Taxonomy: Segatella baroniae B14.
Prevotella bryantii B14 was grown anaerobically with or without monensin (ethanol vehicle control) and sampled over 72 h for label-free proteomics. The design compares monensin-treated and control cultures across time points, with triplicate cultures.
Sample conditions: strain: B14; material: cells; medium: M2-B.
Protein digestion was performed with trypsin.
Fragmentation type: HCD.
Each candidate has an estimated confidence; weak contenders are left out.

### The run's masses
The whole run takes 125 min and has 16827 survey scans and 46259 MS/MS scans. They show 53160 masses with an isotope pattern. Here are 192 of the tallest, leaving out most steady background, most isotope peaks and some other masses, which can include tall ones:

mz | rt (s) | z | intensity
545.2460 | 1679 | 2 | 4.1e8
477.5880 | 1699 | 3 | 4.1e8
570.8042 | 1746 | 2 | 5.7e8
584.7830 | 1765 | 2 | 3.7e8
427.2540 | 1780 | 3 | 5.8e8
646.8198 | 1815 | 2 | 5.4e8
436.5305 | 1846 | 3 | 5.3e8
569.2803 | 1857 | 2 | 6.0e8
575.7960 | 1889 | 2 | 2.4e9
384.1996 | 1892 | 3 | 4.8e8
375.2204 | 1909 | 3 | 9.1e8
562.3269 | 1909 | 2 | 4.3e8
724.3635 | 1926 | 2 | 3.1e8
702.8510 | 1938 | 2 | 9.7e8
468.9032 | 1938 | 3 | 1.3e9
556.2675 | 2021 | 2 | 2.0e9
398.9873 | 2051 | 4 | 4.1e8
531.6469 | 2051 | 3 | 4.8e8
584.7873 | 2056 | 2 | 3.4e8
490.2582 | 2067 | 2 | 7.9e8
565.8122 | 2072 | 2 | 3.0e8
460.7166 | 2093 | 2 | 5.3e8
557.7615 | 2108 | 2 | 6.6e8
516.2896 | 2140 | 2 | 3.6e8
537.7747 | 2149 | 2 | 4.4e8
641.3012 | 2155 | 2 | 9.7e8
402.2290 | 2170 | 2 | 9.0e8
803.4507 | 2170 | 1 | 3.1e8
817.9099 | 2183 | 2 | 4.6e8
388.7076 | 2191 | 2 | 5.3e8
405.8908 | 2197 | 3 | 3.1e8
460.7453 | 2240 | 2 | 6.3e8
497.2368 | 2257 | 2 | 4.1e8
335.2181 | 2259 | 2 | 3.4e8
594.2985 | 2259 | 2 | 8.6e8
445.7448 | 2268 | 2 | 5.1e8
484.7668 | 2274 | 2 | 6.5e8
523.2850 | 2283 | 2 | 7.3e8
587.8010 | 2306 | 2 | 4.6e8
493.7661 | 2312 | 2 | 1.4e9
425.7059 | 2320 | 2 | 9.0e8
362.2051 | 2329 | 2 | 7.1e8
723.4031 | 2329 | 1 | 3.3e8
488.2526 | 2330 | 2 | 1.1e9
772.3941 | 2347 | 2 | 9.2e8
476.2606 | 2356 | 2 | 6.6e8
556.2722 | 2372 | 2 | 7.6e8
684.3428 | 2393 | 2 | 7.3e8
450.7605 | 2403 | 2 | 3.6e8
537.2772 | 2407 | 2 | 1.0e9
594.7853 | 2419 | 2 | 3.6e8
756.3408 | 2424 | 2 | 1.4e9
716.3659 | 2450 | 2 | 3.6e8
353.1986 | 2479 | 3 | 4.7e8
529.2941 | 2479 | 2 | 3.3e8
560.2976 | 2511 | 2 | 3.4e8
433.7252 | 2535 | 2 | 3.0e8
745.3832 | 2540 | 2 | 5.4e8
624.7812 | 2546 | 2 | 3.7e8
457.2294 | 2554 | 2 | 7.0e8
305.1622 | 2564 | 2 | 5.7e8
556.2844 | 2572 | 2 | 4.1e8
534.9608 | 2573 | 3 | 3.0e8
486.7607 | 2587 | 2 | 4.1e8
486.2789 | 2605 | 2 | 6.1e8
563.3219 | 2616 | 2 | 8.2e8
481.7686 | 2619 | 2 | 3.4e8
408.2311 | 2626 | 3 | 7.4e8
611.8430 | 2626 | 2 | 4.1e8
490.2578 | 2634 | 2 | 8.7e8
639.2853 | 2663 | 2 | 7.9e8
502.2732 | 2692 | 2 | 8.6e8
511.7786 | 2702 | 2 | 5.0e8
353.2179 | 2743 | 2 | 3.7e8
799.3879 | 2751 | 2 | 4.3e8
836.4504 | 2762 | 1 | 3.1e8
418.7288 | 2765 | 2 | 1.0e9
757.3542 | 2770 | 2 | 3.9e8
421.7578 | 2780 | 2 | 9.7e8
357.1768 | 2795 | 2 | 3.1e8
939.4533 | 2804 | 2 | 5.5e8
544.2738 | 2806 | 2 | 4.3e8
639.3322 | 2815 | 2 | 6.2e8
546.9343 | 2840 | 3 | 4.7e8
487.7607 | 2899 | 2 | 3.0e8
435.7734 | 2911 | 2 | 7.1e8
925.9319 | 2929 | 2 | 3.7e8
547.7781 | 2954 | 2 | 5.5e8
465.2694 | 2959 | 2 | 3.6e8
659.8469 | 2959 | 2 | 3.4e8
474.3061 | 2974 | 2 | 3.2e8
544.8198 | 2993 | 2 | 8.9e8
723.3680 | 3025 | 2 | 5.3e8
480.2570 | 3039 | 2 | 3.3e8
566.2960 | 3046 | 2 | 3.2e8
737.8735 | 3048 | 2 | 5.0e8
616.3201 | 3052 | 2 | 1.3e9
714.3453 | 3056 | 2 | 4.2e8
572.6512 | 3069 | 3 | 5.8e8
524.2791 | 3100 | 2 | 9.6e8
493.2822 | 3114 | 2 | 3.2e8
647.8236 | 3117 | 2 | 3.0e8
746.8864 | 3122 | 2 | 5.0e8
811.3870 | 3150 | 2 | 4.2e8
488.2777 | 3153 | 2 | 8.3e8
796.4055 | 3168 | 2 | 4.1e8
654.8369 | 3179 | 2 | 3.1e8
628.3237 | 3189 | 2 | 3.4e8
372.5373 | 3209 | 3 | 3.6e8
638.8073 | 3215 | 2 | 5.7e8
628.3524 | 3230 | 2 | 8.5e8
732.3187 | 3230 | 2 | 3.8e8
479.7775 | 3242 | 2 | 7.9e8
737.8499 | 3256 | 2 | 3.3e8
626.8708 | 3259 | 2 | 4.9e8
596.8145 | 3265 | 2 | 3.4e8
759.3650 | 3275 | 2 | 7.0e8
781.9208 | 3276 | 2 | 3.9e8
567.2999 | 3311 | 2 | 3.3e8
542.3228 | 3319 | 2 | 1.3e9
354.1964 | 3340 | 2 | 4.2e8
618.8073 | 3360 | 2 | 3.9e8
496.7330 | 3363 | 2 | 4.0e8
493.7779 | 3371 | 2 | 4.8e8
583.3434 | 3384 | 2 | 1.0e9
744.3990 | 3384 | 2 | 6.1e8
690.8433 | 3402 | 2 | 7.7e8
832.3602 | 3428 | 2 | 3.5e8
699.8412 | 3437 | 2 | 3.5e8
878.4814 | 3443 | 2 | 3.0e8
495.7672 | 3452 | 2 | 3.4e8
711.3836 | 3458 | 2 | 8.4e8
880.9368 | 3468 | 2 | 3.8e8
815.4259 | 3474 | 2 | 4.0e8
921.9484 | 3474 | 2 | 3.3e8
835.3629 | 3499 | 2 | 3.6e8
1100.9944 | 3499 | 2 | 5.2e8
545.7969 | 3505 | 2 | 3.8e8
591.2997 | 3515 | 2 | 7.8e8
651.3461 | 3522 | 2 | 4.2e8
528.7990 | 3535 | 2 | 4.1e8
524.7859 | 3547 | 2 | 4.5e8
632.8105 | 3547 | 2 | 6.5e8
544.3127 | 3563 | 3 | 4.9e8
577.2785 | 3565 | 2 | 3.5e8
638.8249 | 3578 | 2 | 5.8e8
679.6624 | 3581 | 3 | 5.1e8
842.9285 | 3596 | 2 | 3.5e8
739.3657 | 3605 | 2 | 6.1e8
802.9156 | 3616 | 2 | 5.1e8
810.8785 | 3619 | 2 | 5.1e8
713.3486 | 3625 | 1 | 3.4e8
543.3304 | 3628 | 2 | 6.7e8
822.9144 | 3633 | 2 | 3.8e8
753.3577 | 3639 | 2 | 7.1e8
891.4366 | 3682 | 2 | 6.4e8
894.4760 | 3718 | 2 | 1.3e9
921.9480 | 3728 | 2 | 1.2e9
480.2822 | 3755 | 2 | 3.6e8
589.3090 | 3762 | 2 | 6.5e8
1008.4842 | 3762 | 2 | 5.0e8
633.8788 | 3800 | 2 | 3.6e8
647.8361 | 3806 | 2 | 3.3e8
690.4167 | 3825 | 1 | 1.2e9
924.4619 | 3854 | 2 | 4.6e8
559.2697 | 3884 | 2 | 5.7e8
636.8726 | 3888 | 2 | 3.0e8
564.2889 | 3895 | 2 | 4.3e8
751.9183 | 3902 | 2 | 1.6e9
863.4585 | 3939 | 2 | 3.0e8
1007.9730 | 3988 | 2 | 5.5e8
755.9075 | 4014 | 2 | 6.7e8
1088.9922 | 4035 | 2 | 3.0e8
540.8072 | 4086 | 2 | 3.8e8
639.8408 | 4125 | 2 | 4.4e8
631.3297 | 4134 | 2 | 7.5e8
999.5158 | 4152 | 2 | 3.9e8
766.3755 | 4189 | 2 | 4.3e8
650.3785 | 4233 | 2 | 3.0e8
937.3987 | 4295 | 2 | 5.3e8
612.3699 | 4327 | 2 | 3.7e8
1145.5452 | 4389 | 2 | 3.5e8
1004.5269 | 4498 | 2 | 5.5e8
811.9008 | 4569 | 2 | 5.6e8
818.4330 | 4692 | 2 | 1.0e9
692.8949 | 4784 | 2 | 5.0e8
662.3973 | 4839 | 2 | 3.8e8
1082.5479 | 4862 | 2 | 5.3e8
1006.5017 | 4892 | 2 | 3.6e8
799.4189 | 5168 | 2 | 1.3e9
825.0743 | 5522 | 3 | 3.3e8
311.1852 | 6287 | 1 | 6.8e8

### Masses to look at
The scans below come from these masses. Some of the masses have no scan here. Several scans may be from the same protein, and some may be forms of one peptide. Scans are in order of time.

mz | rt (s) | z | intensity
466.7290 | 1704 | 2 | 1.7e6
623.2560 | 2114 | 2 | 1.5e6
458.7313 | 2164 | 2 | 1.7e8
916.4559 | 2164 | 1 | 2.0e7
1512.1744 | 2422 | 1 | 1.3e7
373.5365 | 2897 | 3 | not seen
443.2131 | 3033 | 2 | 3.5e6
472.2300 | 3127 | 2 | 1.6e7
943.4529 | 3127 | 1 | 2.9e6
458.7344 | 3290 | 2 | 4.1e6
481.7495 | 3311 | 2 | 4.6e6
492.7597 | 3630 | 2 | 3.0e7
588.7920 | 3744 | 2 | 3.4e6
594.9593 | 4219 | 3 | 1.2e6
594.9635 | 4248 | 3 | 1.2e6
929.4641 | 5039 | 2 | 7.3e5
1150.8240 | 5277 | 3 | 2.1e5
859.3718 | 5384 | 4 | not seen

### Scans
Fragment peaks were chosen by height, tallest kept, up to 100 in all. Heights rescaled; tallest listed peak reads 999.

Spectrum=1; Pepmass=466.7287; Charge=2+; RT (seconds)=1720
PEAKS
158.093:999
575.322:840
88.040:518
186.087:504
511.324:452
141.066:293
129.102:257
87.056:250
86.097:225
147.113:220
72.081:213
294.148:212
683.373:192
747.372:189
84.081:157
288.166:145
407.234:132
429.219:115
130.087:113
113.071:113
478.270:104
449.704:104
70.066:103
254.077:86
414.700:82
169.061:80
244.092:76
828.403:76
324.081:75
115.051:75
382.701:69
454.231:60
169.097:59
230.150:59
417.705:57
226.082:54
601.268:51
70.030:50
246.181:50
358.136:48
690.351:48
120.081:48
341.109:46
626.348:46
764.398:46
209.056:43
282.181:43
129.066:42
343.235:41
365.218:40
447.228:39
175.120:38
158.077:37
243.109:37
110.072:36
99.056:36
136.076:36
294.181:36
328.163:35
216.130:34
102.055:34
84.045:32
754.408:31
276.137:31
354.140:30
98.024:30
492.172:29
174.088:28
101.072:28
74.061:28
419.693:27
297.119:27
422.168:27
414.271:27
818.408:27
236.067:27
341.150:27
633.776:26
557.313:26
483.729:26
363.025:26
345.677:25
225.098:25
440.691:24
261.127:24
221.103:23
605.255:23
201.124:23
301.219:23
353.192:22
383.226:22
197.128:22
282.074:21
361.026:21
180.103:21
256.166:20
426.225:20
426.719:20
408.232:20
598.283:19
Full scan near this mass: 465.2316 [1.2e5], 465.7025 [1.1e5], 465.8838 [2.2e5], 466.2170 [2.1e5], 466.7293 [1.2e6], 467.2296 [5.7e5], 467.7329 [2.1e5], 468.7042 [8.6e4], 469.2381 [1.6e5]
Likeliest peptide: NAGDPALM(ox)K [0.99]
Peak assignments:
a2	158.093
y5	575.322
imm. D	88.040
b2	186.087
y5-CH4SO	511.324
y1-H2O	129.102
a1	87.056
imm. L/I	86.097
y1	147.113
y2	294.148
y7-CH4SO	683.373
y7	747.372
imm. K-NH3	84.081
y5++	288.166
y3	407.234
internal-PALM(ox)	429.219
y1-NH3	130.087
y4	478.270
imm. P	70.066
b2-NH3	169.061
internal-AGD	244.092
internal-PA	169.097
y2-CH4SO	230.150
b3-NH3	226.082
b4	358.136
y6	690.351
b4-NH3	341.109
y6-CH4SO	626.348
internal-PAL	282.181
internal-AG	129.066
y3-CH4SO	343.235
b3	243.109
y8-CH4SO	754.408
y2-H2O	276.137
internal-AG-CO	101.072
y4-CH4SO	414.271
y8	818.408
y6++	345.677
b3-H2O	225.098
internal-LM(ox)	261.127
y5-CH4SO++	256.166

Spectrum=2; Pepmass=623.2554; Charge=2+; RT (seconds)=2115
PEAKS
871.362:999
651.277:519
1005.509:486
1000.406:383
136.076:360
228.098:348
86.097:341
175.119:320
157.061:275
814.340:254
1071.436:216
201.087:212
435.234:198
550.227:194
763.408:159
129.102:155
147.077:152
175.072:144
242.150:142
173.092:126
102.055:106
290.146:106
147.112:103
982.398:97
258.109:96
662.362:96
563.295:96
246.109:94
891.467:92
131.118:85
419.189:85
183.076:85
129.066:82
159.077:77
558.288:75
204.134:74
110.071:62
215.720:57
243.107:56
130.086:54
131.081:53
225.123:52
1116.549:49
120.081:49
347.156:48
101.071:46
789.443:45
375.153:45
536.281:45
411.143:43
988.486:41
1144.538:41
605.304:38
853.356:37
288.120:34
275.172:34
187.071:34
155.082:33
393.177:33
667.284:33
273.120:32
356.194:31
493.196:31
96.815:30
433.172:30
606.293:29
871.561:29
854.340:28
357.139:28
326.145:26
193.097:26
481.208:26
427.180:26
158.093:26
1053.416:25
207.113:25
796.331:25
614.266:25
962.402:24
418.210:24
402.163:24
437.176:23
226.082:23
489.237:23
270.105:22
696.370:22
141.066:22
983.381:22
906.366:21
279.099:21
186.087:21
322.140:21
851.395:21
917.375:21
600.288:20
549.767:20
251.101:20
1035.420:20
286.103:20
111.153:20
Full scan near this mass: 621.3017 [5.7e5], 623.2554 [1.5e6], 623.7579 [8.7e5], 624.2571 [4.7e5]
Likeliest peptide: SSAEGYTMEDR [0.99]
Peak assignments:
y7	871.362
y5	651.277
y8	1000.406
imm. Y	136.076
b3-H2O	228.098
y1	175.119
b2-H2O	157.061
y6	814.340
y9	1071.436
internal-AE	201.087
y4	550.227
a2	147.077
b2	175.072
internal-AE-CO	173.092
imm. E	102.055
y2	290.146
y8-H2O	982.398
internal-AEG	258.109
b3	246.109
y3	419.189
internal-AE-H2O	183.076
internal-SA	159.077
internal-SA-CO	131.081
a4	347.156
b4	375.153
y7-H2O	853.356
internal-SAE	288.120
internal-EG	187.071
y2-NH3	273.120
y7-NH3	854.340
b4-H2O	357.139
y5++	326.145
y7-H2O++	427.180
y1-NH3	158.093
y6-H2O	796.331
y3-NH3	402.163
internal-SA-H2O	141.066
y8-NH3	983.381
internal-GYT	322.140

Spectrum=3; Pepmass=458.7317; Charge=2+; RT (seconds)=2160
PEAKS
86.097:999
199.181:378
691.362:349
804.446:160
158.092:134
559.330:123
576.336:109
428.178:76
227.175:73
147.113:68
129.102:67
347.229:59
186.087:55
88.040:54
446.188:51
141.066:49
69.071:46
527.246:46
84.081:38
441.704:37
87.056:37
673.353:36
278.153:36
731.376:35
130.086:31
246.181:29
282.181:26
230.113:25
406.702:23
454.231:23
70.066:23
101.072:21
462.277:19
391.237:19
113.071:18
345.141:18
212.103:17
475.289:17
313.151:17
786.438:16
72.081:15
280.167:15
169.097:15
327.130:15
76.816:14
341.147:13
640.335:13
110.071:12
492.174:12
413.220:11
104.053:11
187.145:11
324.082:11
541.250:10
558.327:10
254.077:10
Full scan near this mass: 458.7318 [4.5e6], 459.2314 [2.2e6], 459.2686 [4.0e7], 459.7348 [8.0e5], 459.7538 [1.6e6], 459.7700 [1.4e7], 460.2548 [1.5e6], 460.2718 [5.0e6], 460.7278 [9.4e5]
Relative to scan 1, the neutral mass is about 15.99 Da lighter. Shared peaks include scan 1's b2 and y1. Shifted by that mass, divided by the ion's charge: scan 1's y2 to 278.153, y3 to 391.237, y4 to 462.277, y5 to 559.330, y5++ to 280.167.
Likeliest peptide: NAGDPALMK [0.99]
Peak assignments:
imm. L/I	86.097
a2	158.092
y5	559.330
y1	147.113
y1-H2O	129.102
b2	186.087
imm. D	88.040
imm. K-NH3	84.081
a1	87.056
y2	278.153
y7	731.376
y1-NH3	130.086
internal-PAL	282.181
imm. P	70.066
y4	462.277
y3	391.237
y5++	280.167
internal-PA	169.097
internal-AGDP	341.147
internal-PALM	413.220
imm. M	104.053
Likely also present: ILDTQTVK/2 at m/z 459.27, with b2 227.175, y2 246.181, y3 347.229, y4 475.289, y5 576.336, y6 691.362, y7 804.446

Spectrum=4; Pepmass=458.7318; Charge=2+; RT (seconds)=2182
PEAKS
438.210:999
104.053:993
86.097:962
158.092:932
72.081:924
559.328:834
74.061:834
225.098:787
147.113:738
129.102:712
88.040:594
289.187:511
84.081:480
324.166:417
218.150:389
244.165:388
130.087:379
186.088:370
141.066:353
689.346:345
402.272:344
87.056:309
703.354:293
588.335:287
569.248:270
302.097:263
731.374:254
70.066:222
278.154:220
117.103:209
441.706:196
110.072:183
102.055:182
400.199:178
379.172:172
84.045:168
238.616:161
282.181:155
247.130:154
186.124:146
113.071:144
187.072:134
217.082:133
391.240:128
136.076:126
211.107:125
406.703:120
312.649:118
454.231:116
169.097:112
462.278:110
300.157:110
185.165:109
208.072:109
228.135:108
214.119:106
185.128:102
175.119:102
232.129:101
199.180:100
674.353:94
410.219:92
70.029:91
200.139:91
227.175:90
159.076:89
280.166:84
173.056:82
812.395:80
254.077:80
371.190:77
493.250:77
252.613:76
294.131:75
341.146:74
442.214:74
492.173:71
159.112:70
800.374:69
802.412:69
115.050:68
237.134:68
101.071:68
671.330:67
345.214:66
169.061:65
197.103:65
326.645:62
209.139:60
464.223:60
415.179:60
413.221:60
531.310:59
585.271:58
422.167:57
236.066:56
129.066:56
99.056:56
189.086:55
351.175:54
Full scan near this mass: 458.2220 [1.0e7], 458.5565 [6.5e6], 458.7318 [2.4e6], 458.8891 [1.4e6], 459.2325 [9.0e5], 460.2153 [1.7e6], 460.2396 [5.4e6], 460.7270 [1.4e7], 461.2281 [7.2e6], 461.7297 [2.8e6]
Same precursor as scan 3 and at about the same time. Shared peaks include that scan's b2, y1, y2, y3, y4, y5, y5++ and y7.
Likeliest peptide: NAGDPALMK [0.99]
Peak assignments:
imm. M	104.053
imm. L/I	86.097
a2	158.092
y5	559.328
b3-H2O	225.098
y1	147.113
y1-H2O	129.102
imm. D	88.040
imm. K-NH3	84.081
y1-NH3	130.087
b2	186.088
a1	87.056
y7	731.374
imm. P	70.066
y2	278.154
internal-PAL	282.181
y3	391.240
y4	462.278
y6	674.353
y5++	280.166
internal-AGDP	341.146
y8	802.412
b2-NH3	169.061
internal-PALM	413.221
Likely also present: SHVNMTDGEIAAK/3 at m/z 458.22, with y2 218.150, y3 289.187, b3 324.166, y4 402.272, b4 438.210, b5 569.248, y6 588.335

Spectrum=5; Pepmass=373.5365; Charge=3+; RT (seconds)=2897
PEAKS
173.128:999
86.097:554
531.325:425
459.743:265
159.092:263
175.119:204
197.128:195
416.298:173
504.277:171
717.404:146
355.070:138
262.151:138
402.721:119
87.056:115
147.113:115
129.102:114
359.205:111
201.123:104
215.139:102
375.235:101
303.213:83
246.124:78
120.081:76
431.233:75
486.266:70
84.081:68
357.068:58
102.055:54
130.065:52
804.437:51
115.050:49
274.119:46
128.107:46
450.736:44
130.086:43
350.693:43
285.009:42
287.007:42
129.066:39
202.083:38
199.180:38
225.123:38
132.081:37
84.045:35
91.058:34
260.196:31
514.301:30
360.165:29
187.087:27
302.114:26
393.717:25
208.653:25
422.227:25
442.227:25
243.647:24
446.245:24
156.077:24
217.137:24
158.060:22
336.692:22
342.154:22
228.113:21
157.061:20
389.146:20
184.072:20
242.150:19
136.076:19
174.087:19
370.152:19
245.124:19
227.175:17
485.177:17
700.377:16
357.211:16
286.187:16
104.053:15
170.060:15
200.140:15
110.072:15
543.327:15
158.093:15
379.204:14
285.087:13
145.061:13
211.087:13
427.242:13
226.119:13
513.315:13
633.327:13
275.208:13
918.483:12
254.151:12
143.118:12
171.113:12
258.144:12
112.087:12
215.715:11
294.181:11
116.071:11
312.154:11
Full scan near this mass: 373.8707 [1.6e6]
Likeliest peptide: SLGGSWDIKR [0.99]
Peak assignments:
a2	173.128
imm. L/I	86.097
y4	531.325
y8++	459.743
imm. W	159.092
y1	175.119
y3	416.298
y5	717.404
y6++	402.721
internal-GG-CO	87.056
y5++	359.205
b2	201.123
y2	303.213
internal-SW-CO	246.124
y7++	431.233
imm. K-NH3	84.081
y6	804.437
internal-GG	115.050
internal-SW	274.119
y8-H2O++	450.736
y5-NH3++	350.693
internal-GGS	202.083
y4-NH3	514.301
internal-WD	302.114
y6-H2O++	393.717
y3++	208.653
y7-H2O++	422.227
internal-SWD	389.146
internal-GGS-H2O	184.072
y5-NH3	700.377
internal-DIK	357.211
y2-NH3	286.187
y3-NH3++	200.140
y1-NH3	158.093
internal-GS	145.061
y4-H2O	513.315
y8	918.483
internal-LG-CO	143.118
internal-LG	171.113
b3	258.144
imm. R-NH3	112.087

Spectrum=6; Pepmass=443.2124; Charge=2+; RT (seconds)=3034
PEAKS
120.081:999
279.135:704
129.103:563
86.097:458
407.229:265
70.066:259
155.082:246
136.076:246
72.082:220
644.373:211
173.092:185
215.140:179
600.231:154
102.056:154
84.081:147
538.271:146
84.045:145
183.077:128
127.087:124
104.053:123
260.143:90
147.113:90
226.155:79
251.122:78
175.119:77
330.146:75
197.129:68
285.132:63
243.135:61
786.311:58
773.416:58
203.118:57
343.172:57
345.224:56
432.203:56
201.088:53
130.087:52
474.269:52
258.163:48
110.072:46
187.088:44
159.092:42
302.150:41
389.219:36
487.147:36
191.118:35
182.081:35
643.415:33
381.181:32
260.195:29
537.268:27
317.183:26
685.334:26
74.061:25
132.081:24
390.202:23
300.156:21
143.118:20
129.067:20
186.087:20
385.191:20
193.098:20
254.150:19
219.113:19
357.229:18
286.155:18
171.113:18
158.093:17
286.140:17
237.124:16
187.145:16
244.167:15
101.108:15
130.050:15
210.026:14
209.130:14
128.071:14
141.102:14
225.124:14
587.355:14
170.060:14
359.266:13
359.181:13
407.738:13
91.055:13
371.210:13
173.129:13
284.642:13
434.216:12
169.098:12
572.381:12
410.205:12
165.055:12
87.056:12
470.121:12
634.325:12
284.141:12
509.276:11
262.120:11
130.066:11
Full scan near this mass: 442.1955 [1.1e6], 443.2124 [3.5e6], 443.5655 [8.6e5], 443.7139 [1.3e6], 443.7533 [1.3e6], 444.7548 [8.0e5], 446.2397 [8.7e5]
Likeliest peptide: EAFMKPY [0.98]
Peak assignments:
imm. F	120.081
y2	279.135
y3	407.229
imm. P	70.066
imm. Y	136.076
a2	173.092
a1	102.056
imm. K-NH3	84.081
y4	538.271
imm. E-H2O	84.045
b2-H2O	183.077
imm. M	104.053
internal-MK	260.143
internal-KP	226.155
b3-H2O	330.146
y5++	343.172
b2	201.088
y3-H2O	389.219
internal-AF-CO	191.118
y1	182.081
y5	685.334
y3-NH3	390.202
internal-AF	219.113
imm. K	101.108

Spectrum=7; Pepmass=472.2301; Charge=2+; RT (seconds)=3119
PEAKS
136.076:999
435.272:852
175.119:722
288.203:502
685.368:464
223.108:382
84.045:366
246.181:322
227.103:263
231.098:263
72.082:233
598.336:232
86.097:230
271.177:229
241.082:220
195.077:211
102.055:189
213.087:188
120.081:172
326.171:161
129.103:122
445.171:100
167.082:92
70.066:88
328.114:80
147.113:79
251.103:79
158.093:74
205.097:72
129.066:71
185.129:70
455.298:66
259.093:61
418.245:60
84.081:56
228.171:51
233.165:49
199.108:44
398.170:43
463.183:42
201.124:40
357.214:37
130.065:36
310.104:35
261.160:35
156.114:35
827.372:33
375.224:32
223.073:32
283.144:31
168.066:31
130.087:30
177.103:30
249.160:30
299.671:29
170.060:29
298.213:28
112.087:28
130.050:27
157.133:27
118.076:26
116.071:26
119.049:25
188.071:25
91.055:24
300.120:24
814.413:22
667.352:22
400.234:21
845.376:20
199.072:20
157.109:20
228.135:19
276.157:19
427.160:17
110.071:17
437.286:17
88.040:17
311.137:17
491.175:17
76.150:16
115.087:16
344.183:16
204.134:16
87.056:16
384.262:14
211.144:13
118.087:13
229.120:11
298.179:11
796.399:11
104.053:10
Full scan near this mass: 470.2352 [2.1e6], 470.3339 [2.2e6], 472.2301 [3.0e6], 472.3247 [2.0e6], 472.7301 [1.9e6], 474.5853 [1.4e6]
Likeliest peptide: EESYFLR [0.99]
Peak assignments:
imm. Y	136.076
y3	435.272
y1	175.119
y2	288.203
y5	685.368
internal-SY-CO	223.108
imm. E-H2O	84.045
a2	231.098
y4	598.336
imm. L/I	86.097
y2-NH3	271.177
b2-H2O	241.082
a1	102.055
imm. F	120.081
b3-H2O	328.114
internal-SY	251.103
y1-NH3	158.093
b2	259.093
y3-NH3	418.245
internal-FL-CO	233.165
internal-SYF	398.170
internal-FL	261.160
internal-YF-CO	283.144
y4++	299.671
imm. R-NH3	112.087
y6	814.413
y5-H2O	667.352
y1-H2O	157.109
internal-YF	311.137
b4-H2O	491.175
y6-H2O	796.399

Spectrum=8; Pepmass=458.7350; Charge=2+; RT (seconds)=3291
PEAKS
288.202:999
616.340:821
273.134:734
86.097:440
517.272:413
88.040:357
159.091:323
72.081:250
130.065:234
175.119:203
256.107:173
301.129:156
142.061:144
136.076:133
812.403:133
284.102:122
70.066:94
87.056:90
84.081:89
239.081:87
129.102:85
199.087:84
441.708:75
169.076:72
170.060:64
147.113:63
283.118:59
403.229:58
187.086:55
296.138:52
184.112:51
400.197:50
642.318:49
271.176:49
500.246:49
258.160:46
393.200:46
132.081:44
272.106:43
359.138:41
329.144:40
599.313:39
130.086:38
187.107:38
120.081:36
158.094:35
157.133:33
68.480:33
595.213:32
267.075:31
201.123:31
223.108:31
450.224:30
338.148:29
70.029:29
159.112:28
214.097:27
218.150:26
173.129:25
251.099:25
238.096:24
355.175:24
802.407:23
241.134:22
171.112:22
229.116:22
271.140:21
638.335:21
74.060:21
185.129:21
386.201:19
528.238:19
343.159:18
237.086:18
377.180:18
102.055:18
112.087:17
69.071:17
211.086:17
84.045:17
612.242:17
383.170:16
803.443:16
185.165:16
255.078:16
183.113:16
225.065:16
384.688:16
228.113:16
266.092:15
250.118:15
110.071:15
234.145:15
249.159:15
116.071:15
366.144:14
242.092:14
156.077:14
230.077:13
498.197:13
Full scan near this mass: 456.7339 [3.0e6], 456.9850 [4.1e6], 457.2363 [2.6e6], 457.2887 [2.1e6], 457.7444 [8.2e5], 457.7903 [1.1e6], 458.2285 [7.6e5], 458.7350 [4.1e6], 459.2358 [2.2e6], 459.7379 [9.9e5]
Likeliest peptide: NWVNDLR [0.99]
Peak assignments:
y2	288.202
y5	616.340
a2	273.134
imm. L/I	86.097
y4	517.272
imm. D	88.040
imm. W	159.091
imm. V	72.081
y1	175.119
b2	301.129
b2-NH3	284.102
a1	87.056
b2-H2O	283.118
y3	403.229
b3	400.197
y2-NH3	271.176
y4-NH3	500.246
y6-NH3++	393.200
internal-VND	329.144
y5-NH3	599.313
y1-NH3	158.094
internal-DL-CO	201.123
parent-NH3++	450.224
internal-DL	229.116
y3-NH3	386.201
internal-NDL	343.159
imm. R-NH3	112.087
b5-NH3	612.242
b3-NH3	383.170
internal-ND	230.077

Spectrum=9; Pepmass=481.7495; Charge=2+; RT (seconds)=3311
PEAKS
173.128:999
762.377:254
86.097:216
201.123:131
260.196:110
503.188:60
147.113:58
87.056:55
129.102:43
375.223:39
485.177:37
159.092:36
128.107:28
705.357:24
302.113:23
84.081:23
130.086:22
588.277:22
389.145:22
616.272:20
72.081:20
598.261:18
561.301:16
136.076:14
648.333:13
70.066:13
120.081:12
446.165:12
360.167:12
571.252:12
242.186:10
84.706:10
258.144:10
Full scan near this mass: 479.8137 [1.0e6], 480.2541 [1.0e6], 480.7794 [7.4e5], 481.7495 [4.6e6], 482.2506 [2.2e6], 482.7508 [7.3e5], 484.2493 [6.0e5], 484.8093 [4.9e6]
Against scan 5, the neutral mass is about 156.10 Da lighter. Shared peaks include scan 5's b2 and b3. Moved by the same mass: scan 5's y2 to 147.113 (y1 here), y3 to 260.196 (y2 here), y4 to 375.223 (y3 here), y5 to 561.301 (y4 here), y6 to 648.333 (y5 here).
Likeliest peptide: SLGGSWDIK [0.99]
Peak assignments:
a2	173.128
y7	762.377
imm. L/I	86.097
b2	201.123
y2	260.196
y1	147.113
y1-H2O	129.102
y3	375.223
imm. W	159.092
y6	705.357
internal-WD	302.113
imm. K-NH3	84.081
y1-NH3	130.086
b6	588.277
internal-SWD	389.145
y4	561.301
y5	648.333
internal-GSWD	446.165
y2-H2O	242.186
b3	258.144

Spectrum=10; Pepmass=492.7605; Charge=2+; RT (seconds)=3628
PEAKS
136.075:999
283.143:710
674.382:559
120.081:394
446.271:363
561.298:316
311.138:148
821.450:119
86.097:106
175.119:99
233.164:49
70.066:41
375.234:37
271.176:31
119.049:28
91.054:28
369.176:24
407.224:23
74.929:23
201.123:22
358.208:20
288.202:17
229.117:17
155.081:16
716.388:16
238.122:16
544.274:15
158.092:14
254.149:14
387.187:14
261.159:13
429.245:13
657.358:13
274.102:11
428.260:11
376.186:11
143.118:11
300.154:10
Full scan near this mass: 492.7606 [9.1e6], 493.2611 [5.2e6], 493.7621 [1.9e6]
Likeliest peptide: YFLDASIR [0.99]
Peak assignments:
imm. Y	136.075
a2	283.143
y6	674.382
imm. F	120.081
y4	446.271
y5	561.298
b2	311.138
y7	821.450
imm. L/I	86.097
y1	175.119
internal-FL-CO	233.164
y3	375.234
y2-NH3	271.176
internal-SI	201.123
y3-NH3	358.208
y2	288.202
internal-LD	229.117
y5-NH3	544.274
y1-NH3	158.092
internal-LDAS	387.187
internal-FL	261.159
y4-NH3	429.245
y6-NH3	657.358
internal-DAS	274.102
y4-H2O	428.260
internal-FLD	376.186
internal-LDA	300.154

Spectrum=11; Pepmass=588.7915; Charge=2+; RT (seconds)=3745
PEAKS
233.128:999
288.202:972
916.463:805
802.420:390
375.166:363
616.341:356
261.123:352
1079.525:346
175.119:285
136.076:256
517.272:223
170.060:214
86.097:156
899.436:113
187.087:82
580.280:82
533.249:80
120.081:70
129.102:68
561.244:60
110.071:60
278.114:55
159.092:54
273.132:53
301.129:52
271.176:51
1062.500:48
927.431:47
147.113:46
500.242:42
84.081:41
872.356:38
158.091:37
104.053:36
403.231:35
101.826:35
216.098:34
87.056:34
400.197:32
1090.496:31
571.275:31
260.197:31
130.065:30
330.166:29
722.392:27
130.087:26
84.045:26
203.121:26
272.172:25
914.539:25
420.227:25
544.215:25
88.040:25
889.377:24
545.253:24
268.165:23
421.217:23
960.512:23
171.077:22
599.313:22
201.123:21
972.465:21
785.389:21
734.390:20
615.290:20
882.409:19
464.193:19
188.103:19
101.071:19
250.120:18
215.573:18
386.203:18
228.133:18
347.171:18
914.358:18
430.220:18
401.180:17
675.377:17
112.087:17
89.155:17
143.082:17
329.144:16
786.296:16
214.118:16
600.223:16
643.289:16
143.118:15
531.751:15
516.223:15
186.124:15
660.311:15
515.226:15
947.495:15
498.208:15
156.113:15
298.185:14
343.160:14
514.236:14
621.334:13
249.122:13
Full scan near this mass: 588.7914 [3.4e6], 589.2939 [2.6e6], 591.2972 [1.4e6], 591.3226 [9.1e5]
Compared with scan 8, the neutral mass is about 260.11 Da heavier. Recurring here: that scan's y1, y2, y3, y4 and y5. Shifted by that mass: that scan's b2 to 561.244 (b4 here), b3 to 660.311 (b5 here).
Likeliest peptide: PYNWVNDLR [0.99]
Peak assignments:
a2	233.128
y2	288.202
y7	916.463
y6	802.420
b3	375.166
y5	616.341
b2	261.123
y8	1079.525
y1	175.119
imm. Y	136.076
y4	517.272
imm. L/I	86.097
y7-NH3	899.436
parent-NH3++	580.280
a4	533.249
b4	561.244
internal-YN	278.114
imm. W	159.092
internal-NW-CO	273.132
internal-NW	301.129
y2-NH3	271.176
y8-NH3	1062.500
y4-NH3	500.242
b7-NH3	872.356
y1-NH3	158.091
y3	403.231
imm. N	87.056
internal-NWV	400.197
b4-NH3	544.215
imm. D	88.040
b7	889.377
y5-NH3	599.313
y6-NH3	785.389
internal-YNW	464.193
internal-YN-CO	250.120
y3-NH3	386.203
a3	347.171
imm. R-NH3	112.087
internal-VND	329.144
internal-VN	214.118
b5-NH3	643.289
y8-NH3++	531.751
internal-VN-CO	186.124
b5	660.311
internal-WVND	515.226
internal-NDL	343.160

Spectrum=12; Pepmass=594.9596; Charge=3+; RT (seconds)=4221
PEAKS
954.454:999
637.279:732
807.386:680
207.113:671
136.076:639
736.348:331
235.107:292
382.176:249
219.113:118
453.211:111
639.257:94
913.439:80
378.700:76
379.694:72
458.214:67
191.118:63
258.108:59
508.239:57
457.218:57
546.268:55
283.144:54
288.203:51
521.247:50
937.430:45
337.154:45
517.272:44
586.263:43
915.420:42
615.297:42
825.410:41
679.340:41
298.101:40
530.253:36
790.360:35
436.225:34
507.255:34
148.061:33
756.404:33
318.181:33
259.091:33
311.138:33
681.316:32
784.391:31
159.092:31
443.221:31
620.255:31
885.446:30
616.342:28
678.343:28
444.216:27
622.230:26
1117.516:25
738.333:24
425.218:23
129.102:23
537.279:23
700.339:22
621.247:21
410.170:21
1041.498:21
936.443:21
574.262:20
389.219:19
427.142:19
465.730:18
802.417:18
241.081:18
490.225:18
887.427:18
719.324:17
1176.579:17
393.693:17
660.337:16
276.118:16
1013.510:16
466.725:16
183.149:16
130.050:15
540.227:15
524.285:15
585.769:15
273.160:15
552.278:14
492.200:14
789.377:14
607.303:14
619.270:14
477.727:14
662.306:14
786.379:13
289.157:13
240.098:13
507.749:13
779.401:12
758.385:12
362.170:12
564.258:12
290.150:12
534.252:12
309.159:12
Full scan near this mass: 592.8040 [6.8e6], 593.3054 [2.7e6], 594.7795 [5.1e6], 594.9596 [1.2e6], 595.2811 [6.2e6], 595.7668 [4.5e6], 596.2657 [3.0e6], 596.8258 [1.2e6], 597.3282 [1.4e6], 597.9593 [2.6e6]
Compared with scan 11, this peptide measures about 606.29 Da heavier. Shared peaks include scan 11's y2, y4, y5 and y6.
Likeliest peptide: EAFMKPYNWVNDLR [0.90]
Peak assignments:
imm. Y	136.076
y2	288.203
y4	517.272
imm. W	159.092
y5	616.342
y6	802.417
y9	1176.579

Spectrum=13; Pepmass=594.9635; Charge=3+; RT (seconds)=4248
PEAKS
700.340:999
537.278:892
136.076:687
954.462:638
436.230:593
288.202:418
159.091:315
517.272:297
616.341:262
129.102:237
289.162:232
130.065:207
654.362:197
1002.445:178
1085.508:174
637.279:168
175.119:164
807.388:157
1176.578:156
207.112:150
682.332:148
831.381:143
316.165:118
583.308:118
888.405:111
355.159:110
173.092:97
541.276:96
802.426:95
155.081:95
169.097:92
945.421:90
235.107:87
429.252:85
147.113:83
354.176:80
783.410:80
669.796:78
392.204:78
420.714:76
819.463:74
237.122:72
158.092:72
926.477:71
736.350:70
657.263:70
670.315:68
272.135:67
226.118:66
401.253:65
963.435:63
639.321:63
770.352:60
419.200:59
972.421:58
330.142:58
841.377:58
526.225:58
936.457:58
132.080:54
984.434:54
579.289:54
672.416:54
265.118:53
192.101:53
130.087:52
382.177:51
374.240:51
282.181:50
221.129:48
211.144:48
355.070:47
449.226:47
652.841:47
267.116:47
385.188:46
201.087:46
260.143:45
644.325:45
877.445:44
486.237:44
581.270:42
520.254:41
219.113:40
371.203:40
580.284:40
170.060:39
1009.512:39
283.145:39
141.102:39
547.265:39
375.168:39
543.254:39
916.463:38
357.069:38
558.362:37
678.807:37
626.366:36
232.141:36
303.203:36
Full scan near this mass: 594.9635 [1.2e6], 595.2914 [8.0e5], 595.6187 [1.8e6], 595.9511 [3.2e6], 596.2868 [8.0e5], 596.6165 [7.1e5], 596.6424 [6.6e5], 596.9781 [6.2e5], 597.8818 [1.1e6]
Same precursor as scan 12 and at about the same time. Recurring here: scan 12's y2, y4, y5, y6 and y9.
Likeliest peptide: EAFMKPYNWVNDLR [0.90]
Peak assignments:
imm. Y	136.076
y2	288.202
imm. W	159.091
y4	517.272
y5	616.341
y1	175.119
y9	1176.578
a2	173.092
y6	802.426
y1-NH3	158.092
b8-H2O	963.435
b3-H2O	330.142
y10++	652.841
b2	201.087
y10-NH3++	644.325
y9-NH3++	580.284
internal-PYN	375.168
y7	916.463
Likely also present: IPAFPGAEGGGMYTFGGR/3 at m/z 595.62, with b2 211.144, y2 232.141, b3 282.181, y3 289.162, b4 429.252, y4 436.230, y5 537.278, b7 654.362, y6 700.340, y7 831.381, y8 888.405, y9 945.421, b11 954.462, y10 1002.445, b12 1085.508

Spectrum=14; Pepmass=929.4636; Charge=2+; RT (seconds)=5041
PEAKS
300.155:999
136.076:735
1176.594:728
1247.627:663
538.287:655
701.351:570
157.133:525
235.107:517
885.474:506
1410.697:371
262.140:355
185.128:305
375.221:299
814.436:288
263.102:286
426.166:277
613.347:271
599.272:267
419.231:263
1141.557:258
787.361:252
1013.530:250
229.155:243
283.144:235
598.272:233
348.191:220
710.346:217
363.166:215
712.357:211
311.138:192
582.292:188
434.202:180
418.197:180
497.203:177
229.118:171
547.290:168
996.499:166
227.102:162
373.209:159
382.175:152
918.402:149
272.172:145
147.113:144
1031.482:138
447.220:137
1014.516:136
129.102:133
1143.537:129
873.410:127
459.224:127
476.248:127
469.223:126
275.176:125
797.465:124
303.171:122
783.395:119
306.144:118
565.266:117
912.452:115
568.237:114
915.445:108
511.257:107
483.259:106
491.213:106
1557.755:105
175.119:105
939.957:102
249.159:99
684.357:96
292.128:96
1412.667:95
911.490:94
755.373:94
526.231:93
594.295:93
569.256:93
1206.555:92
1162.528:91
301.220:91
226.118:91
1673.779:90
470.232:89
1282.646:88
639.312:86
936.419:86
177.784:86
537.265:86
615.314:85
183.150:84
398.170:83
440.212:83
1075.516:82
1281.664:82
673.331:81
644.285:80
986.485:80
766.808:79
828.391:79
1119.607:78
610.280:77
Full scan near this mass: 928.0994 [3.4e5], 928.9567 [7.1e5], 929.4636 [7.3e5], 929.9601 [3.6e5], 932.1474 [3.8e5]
Likeliest peptide: ALDFYAYQALYYIDK at M+1 [0.99]
Peak assignments:
b3	300.155
imm. Y	136.076
y9	1176.594
y10	1247.627
y4	538.287
y5	701.351
a2	157.133
internal-YA	235.107
y7	885.474
y11	1410.697
y2	262.140
b2	185.128
y3	375.221
y6	814.436
internal-DF	263.102
internal-DFY	426.166
a4	419.231
y8	1013.530
internal-FY-CO	283.144
internal-ALY	348.191
internal-AYQ	363.166
internal-FY	311.138
a5	582.292
internal-AYQA	434.202
internal-DFYA	497.203
internal-LD	229.118
y8-NH3	996.499
internal-FYA	382.175
y1	147.113
b4	447.220
y1-H2O	129.102
internal-YQAL	476.248
internal-ALYY	511.257
y12	1557.755
internal-YQ	292.128
internal-YAYQ	526.231
y10-H2O++	615.314
internal-YAY	398.170
y13-NH3++	828.391
b5	610.280

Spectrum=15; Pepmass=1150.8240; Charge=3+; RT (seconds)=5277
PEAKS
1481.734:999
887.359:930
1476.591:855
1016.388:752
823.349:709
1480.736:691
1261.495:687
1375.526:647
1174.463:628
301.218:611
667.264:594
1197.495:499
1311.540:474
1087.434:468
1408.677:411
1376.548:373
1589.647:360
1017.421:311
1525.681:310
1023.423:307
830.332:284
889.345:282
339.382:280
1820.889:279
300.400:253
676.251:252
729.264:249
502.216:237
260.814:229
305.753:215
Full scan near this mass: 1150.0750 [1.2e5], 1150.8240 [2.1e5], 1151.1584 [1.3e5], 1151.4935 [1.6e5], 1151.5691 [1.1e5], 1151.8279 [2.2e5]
Likeliest peptide: TMNTNMAVDGIYAMSNFLTNSSAEGYTM(ox)EDR [0.90]
Peak assignments:
y7	887.359
y13	1476.591
y8	1016.388
y11	1261.495
y12	1375.526
y10	1174.463
y5	667.264
y11-CH4SO	1197.495
y12-CH4SO	1311.540
y9	1087.434
y14	1589.647
b10-H2O	1017.421
y6	830.332
b6-NH3	676.251

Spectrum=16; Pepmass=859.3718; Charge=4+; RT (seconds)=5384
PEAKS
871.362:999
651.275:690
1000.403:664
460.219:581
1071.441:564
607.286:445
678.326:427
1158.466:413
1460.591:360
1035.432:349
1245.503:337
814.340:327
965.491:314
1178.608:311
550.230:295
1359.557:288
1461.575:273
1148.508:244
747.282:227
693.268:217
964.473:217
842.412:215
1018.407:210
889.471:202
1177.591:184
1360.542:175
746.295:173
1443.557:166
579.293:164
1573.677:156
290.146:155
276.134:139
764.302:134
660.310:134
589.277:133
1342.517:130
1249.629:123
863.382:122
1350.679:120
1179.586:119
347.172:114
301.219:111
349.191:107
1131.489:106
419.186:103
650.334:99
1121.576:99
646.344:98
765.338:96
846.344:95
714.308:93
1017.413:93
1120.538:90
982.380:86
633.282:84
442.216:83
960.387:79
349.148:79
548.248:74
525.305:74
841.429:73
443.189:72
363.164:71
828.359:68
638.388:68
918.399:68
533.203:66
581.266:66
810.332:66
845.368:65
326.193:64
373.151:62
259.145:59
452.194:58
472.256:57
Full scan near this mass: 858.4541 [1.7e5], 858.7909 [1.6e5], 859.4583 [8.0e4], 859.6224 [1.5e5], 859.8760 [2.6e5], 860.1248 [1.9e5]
Relative to scan 15, the neutral mass is about 15.99 Da lighter. Shifted by that mass: scan 15's y5 to 651.275, y6 to 814.340, y7 to 871.362, y8 to 1000.403, y9 to 1071.441.
Likeliest peptide: TMNTNMAVDGIYAMSNFLTNSSAEGYTMEDR [0.99]
Peak assignments:
y7	871.362
y5	651.275
y8	1000.403
y9	1071.441
y10	1158.466
y13	1460.591
b10	1035.432
y11	1245.503
y6	814.340
y4	550.230
y12	1359.557
b11	1148.508
b7-NH3	747.282
b6	693.268
b10-NH3	1018.407
b7-H2O	746.295
y13-NH3	1443.557
y14	1573.677
y2	290.146
b7	764.302
y12-NH3	1342.517
b8	863.382
b11-NH3	1131.489
y3	419.186
b8-NH3	846.344
b10-H2O	1017.413
b9-H2O	960.387
internal-SNF	349.148
y4-NH3	533.203
b8-H2O	845.368

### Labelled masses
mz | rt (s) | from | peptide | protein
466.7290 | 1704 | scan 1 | NAGDPALM(ox)K | Putative RagA protein (D8DXH1)
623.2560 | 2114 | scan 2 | SSAEGYTMEDR | Putative RagA protein (D8DXH1)
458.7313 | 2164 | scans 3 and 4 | NAGDPALMK | Putative RagA protein (D8DXH1)
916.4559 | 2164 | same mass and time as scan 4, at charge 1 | NAGDPALMK | Putative RagA protein (D8DXH1)
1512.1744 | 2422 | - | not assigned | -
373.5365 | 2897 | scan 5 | SLGGSWDIKR | Putative RagA protein (D8DXH1)
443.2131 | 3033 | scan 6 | EAFMKPY | Putative RagA protein (D8DXH1)
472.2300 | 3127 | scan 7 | EESYFLR | Putative RagA protein (D8DXH1)
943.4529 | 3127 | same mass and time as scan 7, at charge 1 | EESYFLR | Putative RagA protein (D8DXH1)
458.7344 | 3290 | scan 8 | NWVNDLR | Putative RagA protein (D8DXH1)
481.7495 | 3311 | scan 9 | SLGGSWDIK | Putative RagA protein (D8DXH1)
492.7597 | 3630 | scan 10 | YFLDASIR | Putative RagA protein (D8DXH1)
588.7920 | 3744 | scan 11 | PYNWVNDLR | Putative RagA protein (D8DXH1)
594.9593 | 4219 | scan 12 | EAFMKPYNWVNDLR | Putative RagA protein (D8DXH1)
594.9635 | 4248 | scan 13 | EAFMKPYNWVNDLR | Putative RagA protein (D8DXH1)
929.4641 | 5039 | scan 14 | ALDFYAYQALYYIDK at M+1 | Putative RagA protein (D8DXH1)
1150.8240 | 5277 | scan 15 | TMNTNMAVDGIYAMSNFLTNSSAEGYTM(ox)EDR | Putative RagA protein (D8DXH1)
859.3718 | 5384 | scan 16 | TMNTNMAVDGIYAMSNFLTNSSAEGYTMEDR | Putative RagA protein (D8DXH1)

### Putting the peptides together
- Scans 1, 2, 3, 4, 5, 6, 7, 8, 9, 10, 11, 12, 13, 14, 15 and 16: 12 peptides of Putative RagA protein (PBR_0001, D8DXH1, Segatella baroniae). These scans cover residues 571-608, 617-624, 642-665 and 678-701 of its 943 residues.